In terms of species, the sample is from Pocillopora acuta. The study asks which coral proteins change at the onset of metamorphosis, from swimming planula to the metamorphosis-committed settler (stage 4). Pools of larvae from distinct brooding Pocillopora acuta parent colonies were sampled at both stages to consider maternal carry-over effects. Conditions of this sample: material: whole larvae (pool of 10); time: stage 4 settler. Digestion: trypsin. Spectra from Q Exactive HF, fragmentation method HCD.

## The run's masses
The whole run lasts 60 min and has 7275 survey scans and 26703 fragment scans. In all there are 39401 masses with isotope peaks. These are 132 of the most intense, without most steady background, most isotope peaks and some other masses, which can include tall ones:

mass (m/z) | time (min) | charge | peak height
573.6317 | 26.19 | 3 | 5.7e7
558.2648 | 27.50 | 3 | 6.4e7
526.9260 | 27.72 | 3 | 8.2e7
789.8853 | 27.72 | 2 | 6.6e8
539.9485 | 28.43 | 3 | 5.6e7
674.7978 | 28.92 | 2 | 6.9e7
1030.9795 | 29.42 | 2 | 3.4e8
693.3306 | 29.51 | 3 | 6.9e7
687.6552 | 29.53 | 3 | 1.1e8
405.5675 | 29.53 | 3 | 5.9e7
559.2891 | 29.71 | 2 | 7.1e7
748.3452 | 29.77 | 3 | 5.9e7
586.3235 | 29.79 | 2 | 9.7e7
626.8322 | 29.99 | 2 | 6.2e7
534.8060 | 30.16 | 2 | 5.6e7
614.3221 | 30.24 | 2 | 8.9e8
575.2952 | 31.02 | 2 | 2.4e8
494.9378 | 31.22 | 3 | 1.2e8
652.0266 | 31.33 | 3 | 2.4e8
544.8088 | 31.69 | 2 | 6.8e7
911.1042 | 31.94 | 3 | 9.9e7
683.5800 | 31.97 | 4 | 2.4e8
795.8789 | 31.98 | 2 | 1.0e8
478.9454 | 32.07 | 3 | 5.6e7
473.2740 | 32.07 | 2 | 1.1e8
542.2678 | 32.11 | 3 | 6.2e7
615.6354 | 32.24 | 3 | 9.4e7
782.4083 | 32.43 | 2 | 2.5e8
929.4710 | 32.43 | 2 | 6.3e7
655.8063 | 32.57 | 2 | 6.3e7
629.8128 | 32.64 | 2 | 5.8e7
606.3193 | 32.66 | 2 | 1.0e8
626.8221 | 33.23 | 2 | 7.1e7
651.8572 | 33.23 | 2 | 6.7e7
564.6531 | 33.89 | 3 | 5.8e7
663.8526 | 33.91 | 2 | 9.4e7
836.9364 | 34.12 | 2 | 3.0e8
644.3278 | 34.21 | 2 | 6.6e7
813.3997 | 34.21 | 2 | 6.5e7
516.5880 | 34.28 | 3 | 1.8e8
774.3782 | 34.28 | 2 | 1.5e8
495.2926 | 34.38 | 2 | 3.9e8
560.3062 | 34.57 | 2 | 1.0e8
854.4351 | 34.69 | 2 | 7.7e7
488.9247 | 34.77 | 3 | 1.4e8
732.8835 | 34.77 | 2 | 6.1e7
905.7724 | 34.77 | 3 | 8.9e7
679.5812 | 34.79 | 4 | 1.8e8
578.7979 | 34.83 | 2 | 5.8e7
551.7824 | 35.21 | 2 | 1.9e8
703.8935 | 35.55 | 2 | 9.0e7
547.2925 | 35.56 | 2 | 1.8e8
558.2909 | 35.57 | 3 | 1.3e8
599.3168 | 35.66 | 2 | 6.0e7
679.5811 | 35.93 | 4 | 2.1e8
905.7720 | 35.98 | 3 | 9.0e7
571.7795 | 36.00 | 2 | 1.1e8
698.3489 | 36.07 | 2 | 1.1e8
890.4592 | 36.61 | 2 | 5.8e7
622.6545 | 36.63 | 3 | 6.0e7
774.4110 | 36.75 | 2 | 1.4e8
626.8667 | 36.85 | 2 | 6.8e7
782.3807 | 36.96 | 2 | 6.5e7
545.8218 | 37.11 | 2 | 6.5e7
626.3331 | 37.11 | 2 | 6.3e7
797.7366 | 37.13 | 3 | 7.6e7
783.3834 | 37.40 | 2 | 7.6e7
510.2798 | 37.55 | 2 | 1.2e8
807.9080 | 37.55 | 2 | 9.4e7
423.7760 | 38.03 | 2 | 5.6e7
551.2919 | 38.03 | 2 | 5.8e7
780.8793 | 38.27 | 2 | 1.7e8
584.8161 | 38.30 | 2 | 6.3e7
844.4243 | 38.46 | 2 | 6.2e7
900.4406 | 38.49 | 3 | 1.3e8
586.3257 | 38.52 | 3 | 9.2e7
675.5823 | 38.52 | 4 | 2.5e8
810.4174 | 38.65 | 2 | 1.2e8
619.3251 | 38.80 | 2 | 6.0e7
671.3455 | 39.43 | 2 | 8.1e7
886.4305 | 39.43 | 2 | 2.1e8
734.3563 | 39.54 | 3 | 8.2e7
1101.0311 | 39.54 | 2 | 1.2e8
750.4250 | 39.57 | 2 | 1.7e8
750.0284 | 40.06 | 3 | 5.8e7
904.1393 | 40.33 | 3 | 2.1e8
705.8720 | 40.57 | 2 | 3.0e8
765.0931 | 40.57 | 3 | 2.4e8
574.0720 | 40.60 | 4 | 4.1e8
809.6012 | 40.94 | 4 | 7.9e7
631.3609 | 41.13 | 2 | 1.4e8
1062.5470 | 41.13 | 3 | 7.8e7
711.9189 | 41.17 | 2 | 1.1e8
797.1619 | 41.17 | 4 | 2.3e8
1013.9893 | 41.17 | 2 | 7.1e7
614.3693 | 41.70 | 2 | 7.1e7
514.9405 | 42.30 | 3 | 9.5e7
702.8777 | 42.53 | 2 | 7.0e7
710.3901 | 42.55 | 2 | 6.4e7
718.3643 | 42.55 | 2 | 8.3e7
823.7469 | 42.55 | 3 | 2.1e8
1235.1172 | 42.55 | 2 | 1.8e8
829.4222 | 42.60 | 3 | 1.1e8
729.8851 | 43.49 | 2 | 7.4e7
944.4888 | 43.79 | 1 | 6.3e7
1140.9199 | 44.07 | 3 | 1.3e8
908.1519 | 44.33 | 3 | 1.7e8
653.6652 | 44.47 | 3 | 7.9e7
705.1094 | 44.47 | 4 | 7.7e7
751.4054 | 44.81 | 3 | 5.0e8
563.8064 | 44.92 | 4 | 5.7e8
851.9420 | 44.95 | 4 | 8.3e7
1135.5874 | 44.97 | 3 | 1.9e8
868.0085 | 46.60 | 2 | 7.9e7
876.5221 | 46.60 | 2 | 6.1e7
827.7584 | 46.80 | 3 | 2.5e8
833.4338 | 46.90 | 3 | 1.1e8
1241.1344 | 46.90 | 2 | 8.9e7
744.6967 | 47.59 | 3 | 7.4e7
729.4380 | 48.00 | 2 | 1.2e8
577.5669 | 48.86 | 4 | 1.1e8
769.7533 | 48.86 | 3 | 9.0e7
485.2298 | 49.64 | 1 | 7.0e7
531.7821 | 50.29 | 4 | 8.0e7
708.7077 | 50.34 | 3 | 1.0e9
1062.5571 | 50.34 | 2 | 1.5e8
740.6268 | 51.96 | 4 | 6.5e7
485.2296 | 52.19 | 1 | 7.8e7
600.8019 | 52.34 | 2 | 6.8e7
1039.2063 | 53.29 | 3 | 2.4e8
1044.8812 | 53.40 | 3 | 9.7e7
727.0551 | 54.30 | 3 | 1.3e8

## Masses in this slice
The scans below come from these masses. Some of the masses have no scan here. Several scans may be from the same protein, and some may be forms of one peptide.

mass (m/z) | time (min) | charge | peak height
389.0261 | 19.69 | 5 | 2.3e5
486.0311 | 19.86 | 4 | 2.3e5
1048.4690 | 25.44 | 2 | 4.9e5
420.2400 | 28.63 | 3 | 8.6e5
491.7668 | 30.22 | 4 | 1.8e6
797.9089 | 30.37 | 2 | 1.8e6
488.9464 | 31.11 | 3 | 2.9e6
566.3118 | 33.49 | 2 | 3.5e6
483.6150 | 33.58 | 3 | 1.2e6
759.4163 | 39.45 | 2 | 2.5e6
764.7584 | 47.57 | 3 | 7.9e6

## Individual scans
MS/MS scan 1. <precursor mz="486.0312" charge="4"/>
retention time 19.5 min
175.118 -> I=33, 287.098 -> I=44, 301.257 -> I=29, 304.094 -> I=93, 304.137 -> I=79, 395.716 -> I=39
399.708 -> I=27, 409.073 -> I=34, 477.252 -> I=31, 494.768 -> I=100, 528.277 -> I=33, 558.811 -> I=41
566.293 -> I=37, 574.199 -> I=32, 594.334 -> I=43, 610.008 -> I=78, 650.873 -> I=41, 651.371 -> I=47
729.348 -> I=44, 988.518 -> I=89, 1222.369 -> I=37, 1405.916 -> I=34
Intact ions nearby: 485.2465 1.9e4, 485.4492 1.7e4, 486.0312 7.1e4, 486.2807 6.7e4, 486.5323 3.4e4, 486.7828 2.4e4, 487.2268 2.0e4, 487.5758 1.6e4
Peptide matches: {"LKDNGLLAKPTHDHIIR": 0.99}
Peaks accounted for: [(175.118, "y_1"), (287.098, "internal DNG"), (395.716, "y_6 2+"), (494.768, "y_8 2+"), (528.277, "b_5"), (558.811, "y_9 2+"), (594.334, "y_10 2+"), (610.008, "y_16 3+"), (650.873, "y_11 2+"), (651.371, "y_11 2+ M+1"), (988.518, "y_8")]

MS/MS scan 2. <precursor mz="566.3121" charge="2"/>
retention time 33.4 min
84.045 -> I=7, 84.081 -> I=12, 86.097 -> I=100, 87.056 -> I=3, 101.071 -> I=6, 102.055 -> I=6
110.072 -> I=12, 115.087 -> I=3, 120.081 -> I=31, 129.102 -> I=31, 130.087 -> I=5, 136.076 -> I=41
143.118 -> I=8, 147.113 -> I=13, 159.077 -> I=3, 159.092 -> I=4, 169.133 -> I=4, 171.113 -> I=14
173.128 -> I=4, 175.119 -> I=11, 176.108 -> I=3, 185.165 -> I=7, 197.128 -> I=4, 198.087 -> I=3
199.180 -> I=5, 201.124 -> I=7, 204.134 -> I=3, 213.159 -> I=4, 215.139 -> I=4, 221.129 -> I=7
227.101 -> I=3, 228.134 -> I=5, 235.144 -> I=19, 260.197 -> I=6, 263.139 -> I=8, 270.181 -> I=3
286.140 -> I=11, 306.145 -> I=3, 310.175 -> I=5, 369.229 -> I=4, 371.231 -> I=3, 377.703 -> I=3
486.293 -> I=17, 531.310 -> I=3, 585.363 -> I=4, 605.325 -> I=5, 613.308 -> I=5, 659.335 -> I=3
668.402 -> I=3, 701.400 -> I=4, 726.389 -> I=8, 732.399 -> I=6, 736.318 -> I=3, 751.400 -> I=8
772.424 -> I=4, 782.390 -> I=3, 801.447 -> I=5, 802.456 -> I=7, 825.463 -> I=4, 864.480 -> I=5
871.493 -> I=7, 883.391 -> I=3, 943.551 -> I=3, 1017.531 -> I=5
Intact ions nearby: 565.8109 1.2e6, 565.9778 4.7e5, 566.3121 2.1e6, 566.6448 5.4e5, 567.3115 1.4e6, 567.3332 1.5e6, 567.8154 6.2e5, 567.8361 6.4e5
Peptide matches: {"LGDIM(ox)VPELK selected as M+1": 0.99}
Peaks accounted for: [(84.045, "immonium E-H2O"), (84.081, "immonium K-NH3"), (86.097, "immonium L/I"), (102.055, "immonium E"), (129.102, "y_1-H2O"), (130.087, "y_1-NH3"), (143.118, "a_2"), (147.113, "y_1"), (171.113, "b_2"), (260.197, "y_2"), (286.140, "b_3"), (371.231, "y_3-H2O"), (486.293, "y_4"), (585.363, "y_5"), (668.402, "y_6-CH4SO"), (732.399, "y_6"), (1017.531, "y_9")]

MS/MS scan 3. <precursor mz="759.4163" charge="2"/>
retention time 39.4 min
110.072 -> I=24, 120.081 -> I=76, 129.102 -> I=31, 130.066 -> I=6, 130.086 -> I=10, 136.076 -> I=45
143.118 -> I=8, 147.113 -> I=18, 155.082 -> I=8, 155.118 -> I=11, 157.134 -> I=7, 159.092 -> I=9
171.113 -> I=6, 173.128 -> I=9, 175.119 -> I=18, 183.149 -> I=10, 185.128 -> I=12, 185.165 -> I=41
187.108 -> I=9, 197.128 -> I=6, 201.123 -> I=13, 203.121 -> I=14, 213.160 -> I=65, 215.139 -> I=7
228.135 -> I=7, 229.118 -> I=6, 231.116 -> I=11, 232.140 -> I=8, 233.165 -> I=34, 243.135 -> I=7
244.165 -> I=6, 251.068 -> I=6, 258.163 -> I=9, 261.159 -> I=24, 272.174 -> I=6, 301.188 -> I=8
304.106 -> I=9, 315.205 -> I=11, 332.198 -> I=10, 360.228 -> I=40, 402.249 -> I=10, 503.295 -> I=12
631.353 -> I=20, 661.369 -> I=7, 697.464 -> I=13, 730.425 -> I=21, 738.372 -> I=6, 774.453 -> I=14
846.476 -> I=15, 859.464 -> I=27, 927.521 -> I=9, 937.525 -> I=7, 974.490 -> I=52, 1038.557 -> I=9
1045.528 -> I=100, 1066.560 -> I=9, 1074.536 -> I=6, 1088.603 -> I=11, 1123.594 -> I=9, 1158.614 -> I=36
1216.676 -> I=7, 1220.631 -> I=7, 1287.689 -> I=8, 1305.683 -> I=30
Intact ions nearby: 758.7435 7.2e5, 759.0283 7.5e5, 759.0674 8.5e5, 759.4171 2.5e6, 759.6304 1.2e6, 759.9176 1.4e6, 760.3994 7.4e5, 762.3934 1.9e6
Peptide matches: {"VLFIADEVQTGLGR": 0.99}
Peaks accounted for: [(120.081, "immonium F"), (143.118, "internal GL-CO"), (157.134, "internal IA-CO"), (171.113, "internal GL"), (175.119, "y_1"), (185.128, "internal IA"), (185.165, "a_2"), (201.123, "internal EV-CO"), (213.160, "b_2"), (228.135, "internal VQ"), (229.118, "internal EV"), (232.140, "y_2"), (233.165, "internal LF-CO"), (261.159, "internal LF"), (332.198, "internal FIA"), (360.228, "b_3"), (402.249, "y_4"), (503.295, "y_5"), (631.353, "y_6"), (730.425, "y_7"), (859.464, "y_8"), (974.490, "y_9"), (1045.528, "y_10"), (1158.614, "y_11"), (1305.683, "y_12")]
Likely interfering peptide: YRVELLYEGPQDDPVALGIK [z=3] - y_1 147.113, b_5 661.369, y_7 697.464, b_6 774.453, y_9 927.521, b_8 1066.560, b_10 1220.631

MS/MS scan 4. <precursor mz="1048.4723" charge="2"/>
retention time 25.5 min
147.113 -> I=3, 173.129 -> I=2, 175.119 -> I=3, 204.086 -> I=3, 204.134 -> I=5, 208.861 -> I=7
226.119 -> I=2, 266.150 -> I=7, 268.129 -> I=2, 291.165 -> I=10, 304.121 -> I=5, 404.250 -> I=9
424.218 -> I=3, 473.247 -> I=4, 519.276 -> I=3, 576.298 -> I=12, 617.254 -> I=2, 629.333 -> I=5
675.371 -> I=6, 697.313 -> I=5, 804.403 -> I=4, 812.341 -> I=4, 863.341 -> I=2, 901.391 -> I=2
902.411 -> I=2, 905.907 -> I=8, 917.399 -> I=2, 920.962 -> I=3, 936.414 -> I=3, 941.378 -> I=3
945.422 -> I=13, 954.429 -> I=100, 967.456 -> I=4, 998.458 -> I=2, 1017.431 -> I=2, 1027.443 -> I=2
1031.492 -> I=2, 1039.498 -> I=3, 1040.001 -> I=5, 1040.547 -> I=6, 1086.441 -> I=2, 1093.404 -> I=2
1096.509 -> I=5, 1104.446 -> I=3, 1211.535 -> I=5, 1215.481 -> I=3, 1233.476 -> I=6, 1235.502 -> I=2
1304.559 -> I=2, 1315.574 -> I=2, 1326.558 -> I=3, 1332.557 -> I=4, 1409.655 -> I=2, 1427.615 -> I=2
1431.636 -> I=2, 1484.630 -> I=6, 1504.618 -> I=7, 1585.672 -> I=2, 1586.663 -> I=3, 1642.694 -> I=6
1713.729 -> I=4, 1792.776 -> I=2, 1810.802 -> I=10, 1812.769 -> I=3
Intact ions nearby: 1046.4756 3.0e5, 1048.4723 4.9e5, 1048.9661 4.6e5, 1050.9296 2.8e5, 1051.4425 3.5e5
Peptide matches: {"TSPPAGTGTDDEYEVGDLSGK": 0.99}
Peaks accounted for: [(147.113, "y_1"), (204.134, "y_2"), (226.119, "internal PAG"), (266.150, "internal PPA"), (268.129, "b_3-H2O"), (291.165, "y_3"), (404.250, "y_4"), (424.218, "internal PPAGT"), (519.276, "y_5"), (576.298, "y_6"), (675.371, "y_7"), (804.403, "y_8"), (905.907, "y_18 2+"), (945.422, "y_19-H2O 2+"), (954.429, "y_19 2+"), (967.456, "y_9"), (1096.509, "y_10"), (1211.535, "y_11"), (1326.558, "y_12"), (1427.615, "y_13"), (1484.630, "y_14"), (1585.672, "y_15"), (1586.663, "y_15 M+1"), (1642.694, "y_16"), (1713.729, "y_17"), (1792.776, "y_18-H2O"), (1810.802, "y_18")]

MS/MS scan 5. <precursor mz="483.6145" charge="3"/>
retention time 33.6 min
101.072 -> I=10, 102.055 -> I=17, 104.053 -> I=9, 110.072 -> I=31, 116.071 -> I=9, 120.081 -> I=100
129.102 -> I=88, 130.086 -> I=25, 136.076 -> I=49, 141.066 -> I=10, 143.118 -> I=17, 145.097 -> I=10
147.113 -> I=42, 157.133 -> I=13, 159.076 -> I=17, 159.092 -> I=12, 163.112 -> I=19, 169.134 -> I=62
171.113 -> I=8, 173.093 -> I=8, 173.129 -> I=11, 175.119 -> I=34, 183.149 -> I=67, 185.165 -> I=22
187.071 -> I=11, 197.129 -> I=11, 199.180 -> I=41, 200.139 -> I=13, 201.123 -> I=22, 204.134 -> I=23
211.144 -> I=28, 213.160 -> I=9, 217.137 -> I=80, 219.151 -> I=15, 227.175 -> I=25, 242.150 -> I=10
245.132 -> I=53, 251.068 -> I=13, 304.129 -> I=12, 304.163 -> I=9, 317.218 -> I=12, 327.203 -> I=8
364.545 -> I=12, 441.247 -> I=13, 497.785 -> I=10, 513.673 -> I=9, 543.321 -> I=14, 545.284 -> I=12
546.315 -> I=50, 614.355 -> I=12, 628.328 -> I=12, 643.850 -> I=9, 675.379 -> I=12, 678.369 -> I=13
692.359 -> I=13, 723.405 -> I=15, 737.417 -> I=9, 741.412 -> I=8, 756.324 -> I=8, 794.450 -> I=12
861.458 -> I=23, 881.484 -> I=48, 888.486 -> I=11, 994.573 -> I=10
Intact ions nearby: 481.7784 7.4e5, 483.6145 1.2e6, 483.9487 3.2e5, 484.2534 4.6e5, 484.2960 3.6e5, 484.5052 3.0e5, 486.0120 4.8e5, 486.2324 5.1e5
Peptide matches: {"LMIPISGPHSVIGK": 0.99}
Peaks accounted for: [(104.053, "immonium M"), (110.072, "immonium H"), (129.102, "y_1-H2O"), (130.086, "y_1-NH3"), (147.113, "y_1"), (204.134, "y_2"), (217.137, "a_2"), (245.132, "b_2"), (317.218, "y_3"), (364.545, "y_11 3+"), (441.247, "y_9 2+"), (497.785, "y_10 2+"), (546.315, "y_11 2+"), (614.355, "b_12-H2O 2+"), (794.450, "y_8"), (881.484, "y_9"), (994.573, "y_10")]

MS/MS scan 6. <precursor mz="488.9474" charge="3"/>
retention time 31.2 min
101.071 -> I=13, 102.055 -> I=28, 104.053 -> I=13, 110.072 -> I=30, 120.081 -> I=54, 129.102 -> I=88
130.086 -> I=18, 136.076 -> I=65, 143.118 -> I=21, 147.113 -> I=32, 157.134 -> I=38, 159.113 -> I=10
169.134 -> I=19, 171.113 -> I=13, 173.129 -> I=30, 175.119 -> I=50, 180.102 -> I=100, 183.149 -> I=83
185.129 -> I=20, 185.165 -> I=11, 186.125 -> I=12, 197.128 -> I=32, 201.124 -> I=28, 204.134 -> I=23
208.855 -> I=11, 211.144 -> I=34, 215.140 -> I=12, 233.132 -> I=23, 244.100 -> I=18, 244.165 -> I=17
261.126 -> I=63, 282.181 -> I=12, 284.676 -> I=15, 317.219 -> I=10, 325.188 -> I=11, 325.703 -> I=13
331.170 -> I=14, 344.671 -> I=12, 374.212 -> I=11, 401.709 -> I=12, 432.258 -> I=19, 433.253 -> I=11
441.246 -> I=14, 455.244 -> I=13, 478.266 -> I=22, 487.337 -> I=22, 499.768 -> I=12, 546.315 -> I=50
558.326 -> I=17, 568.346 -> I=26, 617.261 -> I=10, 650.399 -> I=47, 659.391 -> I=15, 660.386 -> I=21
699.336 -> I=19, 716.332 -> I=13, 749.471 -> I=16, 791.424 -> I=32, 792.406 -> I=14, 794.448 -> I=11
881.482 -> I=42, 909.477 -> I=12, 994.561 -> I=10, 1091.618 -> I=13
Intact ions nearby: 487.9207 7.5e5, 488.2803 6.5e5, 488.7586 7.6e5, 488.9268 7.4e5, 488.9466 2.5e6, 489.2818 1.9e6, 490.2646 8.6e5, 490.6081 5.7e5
Relative to scan 5, this peptide measures about 16.00 Da heavier. The peaks in common include scan 5's y_1, y_2, y_3, y_8, y_9, y_9 2+, y_10 and y_11 2+. Shifted by that mass: scan 5's b_2 to 261.126.
Peptide matches: {"LM(ox)IPISGPHSVIGK": 0.99}
Peaks accounted for: [(104.053, "immonium M"), (110.072, "immonium H"), (129.102, "y_1-H2O"), (130.086, "y_1-NH3"), (147.113, "y_1"), (159.113, "y_3 2+"), (186.125, "y_2-H2O"), (197.128, "b_2-CH4SO"), (204.134, "y_2"), (233.132, "a_2"), (261.126, "b_2"), (317.219, "y_3"), (374.212, "b_3"), (441.246, "y_9 2+"), (546.315, "y_11 2+"), (794.448, "y_8"), (881.482, "y_9"), (994.561, "y_10"), (1091.618, "y_11")]

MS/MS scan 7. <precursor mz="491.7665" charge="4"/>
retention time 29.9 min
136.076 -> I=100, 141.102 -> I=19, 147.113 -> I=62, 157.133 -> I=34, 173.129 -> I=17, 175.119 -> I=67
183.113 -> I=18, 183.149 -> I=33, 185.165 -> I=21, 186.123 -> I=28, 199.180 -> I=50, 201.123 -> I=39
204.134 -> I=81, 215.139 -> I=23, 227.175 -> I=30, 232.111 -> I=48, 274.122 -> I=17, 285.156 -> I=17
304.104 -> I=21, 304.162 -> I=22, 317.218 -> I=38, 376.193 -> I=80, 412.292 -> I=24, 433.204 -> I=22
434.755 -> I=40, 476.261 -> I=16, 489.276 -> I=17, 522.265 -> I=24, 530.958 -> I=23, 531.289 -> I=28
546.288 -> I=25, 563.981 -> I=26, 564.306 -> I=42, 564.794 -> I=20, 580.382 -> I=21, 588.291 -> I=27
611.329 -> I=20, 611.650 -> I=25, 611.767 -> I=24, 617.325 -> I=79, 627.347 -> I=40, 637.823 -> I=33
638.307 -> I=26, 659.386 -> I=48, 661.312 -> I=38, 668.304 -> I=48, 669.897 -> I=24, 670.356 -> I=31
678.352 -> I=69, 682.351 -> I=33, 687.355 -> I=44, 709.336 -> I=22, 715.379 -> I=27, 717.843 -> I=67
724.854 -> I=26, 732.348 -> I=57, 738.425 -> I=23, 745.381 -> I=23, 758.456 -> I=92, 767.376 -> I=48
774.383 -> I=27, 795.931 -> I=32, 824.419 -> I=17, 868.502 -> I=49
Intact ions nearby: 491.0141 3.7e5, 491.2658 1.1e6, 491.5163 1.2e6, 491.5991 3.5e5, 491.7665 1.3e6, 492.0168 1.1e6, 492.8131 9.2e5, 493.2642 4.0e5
Peptide matches: {"LC(cam)VDHENVRPDLVVLGK selected as M+1": 0.99}
Peaks accounted for: [(147.113, "y_1"), (186.123, "y_2-H2O"), (204.134, "y_2"), (274.122, "b_2"), (317.218, "y_3"), (530.958, "y_14 3+"), (531.289, "y_14 3+ M+1"), (563.981, "y_15 3+"), (617.325, "y_16 3+"), (668.304, "b_11 2+"), (669.897, "y_12 2+"), (724.854, "b_12 2+"), (738.425, "y_13 2+"), (774.383, "b_13 2+"), (795.931, "y_14 2+")]

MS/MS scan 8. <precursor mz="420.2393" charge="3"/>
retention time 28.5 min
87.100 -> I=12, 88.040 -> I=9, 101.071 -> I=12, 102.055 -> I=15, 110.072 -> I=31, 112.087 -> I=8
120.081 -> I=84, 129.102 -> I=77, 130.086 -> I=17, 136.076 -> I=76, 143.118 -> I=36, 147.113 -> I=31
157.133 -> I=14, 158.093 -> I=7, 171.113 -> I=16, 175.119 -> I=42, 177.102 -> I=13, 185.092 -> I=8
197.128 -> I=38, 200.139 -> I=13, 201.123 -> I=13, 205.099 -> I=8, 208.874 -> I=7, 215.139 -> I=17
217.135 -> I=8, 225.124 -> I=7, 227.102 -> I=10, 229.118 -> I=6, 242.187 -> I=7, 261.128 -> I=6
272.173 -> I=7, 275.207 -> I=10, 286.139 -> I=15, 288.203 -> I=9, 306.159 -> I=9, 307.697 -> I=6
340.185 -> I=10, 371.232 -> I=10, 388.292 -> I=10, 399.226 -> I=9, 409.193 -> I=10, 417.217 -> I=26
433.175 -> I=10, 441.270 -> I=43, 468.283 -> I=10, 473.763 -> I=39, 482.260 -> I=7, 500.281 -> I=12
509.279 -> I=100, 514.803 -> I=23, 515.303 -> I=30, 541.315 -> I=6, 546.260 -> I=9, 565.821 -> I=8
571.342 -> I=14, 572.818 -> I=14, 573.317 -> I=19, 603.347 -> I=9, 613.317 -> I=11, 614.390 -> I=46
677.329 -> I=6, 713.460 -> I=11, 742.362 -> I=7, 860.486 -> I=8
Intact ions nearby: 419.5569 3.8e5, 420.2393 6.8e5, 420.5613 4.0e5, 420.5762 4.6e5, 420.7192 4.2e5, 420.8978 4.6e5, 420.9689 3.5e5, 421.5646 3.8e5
Peptide matches: {"LGDIM(ox)VPELKK": 0.99}
Peaks accounted for: [(88.040, "immonium D"), (102.055, "immonium E"), (129.102, "y_1-H2O"), (130.086, "y_1-NH3"), (143.118, "a_2"), (147.113, "y_1"), (171.113, "b_2"), (275.207, "y_2"), (286.139, "b_3"), (307.697, "y_5 2+"), (388.292, "y_3"), (399.226, "b_4"), (482.260, "b_5-CH4SO"), (541.315, "y_10-CH4SO 2+"), (546.260, "b_5"), (573.317, "y_10 2+"), (614.390, "y_5"), (713.460, "y_6"), (860.486, "y_7")]

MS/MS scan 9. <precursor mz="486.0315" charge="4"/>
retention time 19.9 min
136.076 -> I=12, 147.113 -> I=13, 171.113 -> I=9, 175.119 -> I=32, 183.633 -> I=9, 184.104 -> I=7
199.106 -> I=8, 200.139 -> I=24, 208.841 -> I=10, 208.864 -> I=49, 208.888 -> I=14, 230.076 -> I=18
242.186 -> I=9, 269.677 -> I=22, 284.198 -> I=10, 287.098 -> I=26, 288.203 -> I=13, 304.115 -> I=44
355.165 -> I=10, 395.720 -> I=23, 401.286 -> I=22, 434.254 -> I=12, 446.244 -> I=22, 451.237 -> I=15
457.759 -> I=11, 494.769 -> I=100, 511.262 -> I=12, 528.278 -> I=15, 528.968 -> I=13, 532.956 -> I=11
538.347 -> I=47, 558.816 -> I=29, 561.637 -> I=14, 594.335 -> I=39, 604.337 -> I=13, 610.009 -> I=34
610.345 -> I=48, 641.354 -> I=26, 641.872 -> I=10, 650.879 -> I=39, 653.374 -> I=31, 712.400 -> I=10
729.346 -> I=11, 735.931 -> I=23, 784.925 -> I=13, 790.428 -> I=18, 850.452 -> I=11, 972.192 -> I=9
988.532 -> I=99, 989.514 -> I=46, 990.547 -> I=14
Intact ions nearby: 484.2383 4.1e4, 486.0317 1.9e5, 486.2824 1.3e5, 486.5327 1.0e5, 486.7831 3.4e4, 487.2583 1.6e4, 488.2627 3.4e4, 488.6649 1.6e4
Same precursor as scan 1 and at about the same time. Recurring here: scan 1's y_1, y_6 2+, y_8, y_8 2+, y_9 2+, y_10 2+, y_11 2+ and y_16 3+.
Peptide matches: {"LKDNGLLAKPTHDHIIR": 0.99}
Peaks accounted for: [(171.113, "internal GL"), (175.119, "y_1"), (199.106, "internal PT"), (200.139, "internal AK"), (230.076, "internal DN"), (242.186, "b_2"), (269.677, "y_4 2+"), (284.198, "internal GLL"), (287.098, "internal DNG"), (288.203, "y_2"), (395.720, "y_6 2+"), (401.286, "y_3"), (434.254, "y_11 3+"), (446.244, "y_7 2+"), (457.759, "y_16 4+"), (494.769, "y_8 2+"), (528.278, "b_5"), (528.968, "y_14 3+"), (538.347, "y_4"), (558.816, "y_9 2+"), (594.335, "y_10 2+"), (610.009, "y_16 3+"), (610.345, "y_16 3+ M+1"), (641.354, "b_6"), (641.872, "y_11-H2O 2+"), (650.879, "y_11 2+"), (653.374, "y_5"), (735.931, "y_13 2+"), (790.428, "y_6"), (988.532, "y_8")]

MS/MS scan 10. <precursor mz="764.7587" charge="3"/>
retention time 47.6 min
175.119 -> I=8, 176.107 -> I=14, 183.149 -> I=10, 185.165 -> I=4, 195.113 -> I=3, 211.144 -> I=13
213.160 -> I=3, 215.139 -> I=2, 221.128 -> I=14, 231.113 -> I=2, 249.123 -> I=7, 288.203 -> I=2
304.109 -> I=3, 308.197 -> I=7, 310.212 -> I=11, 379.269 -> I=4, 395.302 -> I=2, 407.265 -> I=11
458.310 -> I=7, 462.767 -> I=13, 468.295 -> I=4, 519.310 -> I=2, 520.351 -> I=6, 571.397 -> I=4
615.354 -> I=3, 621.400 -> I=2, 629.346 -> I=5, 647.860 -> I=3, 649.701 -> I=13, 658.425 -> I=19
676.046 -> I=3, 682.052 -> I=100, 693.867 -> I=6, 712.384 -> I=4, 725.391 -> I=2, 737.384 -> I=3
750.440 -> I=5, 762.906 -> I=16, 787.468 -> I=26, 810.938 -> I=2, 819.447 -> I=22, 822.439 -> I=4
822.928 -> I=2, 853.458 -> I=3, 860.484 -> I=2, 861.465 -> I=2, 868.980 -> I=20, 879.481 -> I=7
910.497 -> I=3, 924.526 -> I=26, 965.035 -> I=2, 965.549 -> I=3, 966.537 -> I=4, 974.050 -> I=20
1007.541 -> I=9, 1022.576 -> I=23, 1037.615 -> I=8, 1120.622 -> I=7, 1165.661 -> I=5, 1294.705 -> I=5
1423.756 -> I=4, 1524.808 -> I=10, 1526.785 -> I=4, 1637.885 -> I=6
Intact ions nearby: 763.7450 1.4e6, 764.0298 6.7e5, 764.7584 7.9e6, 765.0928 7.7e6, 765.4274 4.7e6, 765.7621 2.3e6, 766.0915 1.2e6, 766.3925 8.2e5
Peptide matches: {"FTPPLVITEEQLHESLGIIR": 0.99}
Peaks accounted for: [(175.119, "y_1"), (183.149, "internal PL-CO"), (185.165, "internal LV-CO"), (195.113, "internal PP"), (211.144, "internal PL"), (213.160, "internal LV"), (215.139, "internal IT"), (221.128, "a_2"), (231.113, "b_2-H2O"), (249.123, "b_2"), (288.203, "y_2"), (308.197, "internal PPL"), (310.212, "internal PLV"), (407.265, "internal PPLV"), (458.310, "y_4"), (462.767, "y_8 2+"), (519.310, "y_9 2+"), (520.351, "internal PPLVI"), (571.397, "y_5"), (621.400, "internal PPLVIT"), (647.860, "y_11 2+"), (649.701, "y_17 3+"), (658.425, "y_6"), (682.052, "y_18 3+"), (712.384, "y_12 2+"), (762.906, "y_13 2+"), (787.468, "y_7"), (810.938, "y_14-NH3 2+"), (819.447, "y_14 2+"), (868.980, "y_15 2+"), (924.526, "y_8"), (974.050, "y_17 2+"), (1022.576, "y_18 2+"), (1037.615, "y_9"), (1165.661, "y_10"), (1294.705, "y_11"), (1423.756, "y_12"), (1524.808, "y_13"), (1637.885, "y_14")]

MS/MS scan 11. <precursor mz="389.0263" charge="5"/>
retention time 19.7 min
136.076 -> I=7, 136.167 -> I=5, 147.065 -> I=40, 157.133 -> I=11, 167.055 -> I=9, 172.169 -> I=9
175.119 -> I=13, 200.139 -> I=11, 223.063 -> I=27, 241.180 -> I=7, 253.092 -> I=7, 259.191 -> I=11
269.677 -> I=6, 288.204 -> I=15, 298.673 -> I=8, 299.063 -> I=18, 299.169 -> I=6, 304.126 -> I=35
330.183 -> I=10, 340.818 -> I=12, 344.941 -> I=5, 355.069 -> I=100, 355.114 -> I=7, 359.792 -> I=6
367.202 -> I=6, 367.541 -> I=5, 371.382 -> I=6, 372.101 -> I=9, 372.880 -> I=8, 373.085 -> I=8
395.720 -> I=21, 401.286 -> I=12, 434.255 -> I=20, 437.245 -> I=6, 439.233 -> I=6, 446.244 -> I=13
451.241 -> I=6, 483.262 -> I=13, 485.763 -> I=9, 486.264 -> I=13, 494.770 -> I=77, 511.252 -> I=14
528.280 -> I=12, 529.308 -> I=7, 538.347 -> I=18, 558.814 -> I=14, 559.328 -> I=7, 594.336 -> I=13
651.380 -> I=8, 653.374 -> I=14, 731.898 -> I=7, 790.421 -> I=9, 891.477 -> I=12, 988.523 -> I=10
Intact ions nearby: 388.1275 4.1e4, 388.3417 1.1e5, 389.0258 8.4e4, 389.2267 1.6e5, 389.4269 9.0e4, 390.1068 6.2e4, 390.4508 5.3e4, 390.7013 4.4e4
Same neutral mass as scan 1, at another charge and at about the same time. The peaks in common include scan 1's b_5, y_1, y_6 2+, y_8, y_8 2+, y_9 2+ and y_10 2+.
Peptide matches: {"LKDNGLLAKPTHDHIIR": 0.99}
Peaks accounted for: [(175.119, "y_1"), (200.139, "internal AK"), (253.092, "internal HD"), (269.677, "y_4 2+"), (288.204, "y_2"), (330.183, "y_8 3+"), (372.880, "y_9 3+"), (395.720, "y_6 2+"), (401.286, "y_3"), (434.255, "y_11 3+"), (446.244, "y_7 2+"), (485.763, "y_8-H2O 2+"), (494.770, "y_8 2+"), (511.252, "b_5-NH3"), (528.280, "b_5"), (538.347, "y_4"), (558.814, "y_9 2+"), (594.336, "y_10 2+"), (653.374, "y_5"), (891.477, "y_7"), (988.523, "y_8")]

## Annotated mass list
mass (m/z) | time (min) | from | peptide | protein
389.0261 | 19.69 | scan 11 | LKDNGLLAKPTHDHIIR | Ornithine aminotransferase (A0A3M6TIQ1)
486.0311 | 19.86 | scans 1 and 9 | LKDNGLLAKPTHDHIIR | Ornithine aminotransferase (A0A3M6TIQ1)
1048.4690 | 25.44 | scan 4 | TSPPAGTGTDDEYEVGDLSGK | Superoxide dismutase copper/zinc binding domain-containing protein (A0AAU9WR07)
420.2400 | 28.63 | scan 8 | LGDIM(ox)VPELKK | Ornithine aminotransferase (A0A3M6TIQ1)
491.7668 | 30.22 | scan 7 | LC(cam)VDHENVRPDLVVLGK selected as M+1 | Ornithine aminotransferase (A0A3M6TIQ1)
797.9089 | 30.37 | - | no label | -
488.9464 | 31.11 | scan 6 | LM(ox)IPISGPHSVIGK | Superoxide dismutase copper/zinc binding domain-containing protein (A0AAU9WR07)
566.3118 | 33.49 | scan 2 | LGDIM(ox)VPELK selected as M+1 | Ornithine aminotransferase (A0A3M6TIQ1)
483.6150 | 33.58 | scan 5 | LMIPISGPHSVIGK | Superoxide dismutase copper/zinc binding domain-containing protein (A0AAU9WR07)
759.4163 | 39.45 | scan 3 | VLFIADEVQTGLGR | Ornithine aminotransferase (A0A3M6TIQ1)
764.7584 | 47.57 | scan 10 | FTPPLVITEEQLHESLGIIR | Ornithine aminotransferase (A0A3M6TIQ1)

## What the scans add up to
- Scans 1, 2, 3, 7, 8, 9, 10 and 11: 6 peptides of Ornithine aminotransferase (pdam_00012365, A0A3M6TIQ1, Pocillopora damicornis). These scans cover residues 251-264, 269-285, 345-355 and 390-426 of its 433 residues.
- Scans 4, 5 and 6: 2 peptides of Superoxide dismutase copper/zinc binding domain-containing protein (PMEA_00009724, A0AAU9WR07, Pocillopora meandrina). These scans cover residues 144-157 and 417-437 of its 721 residues.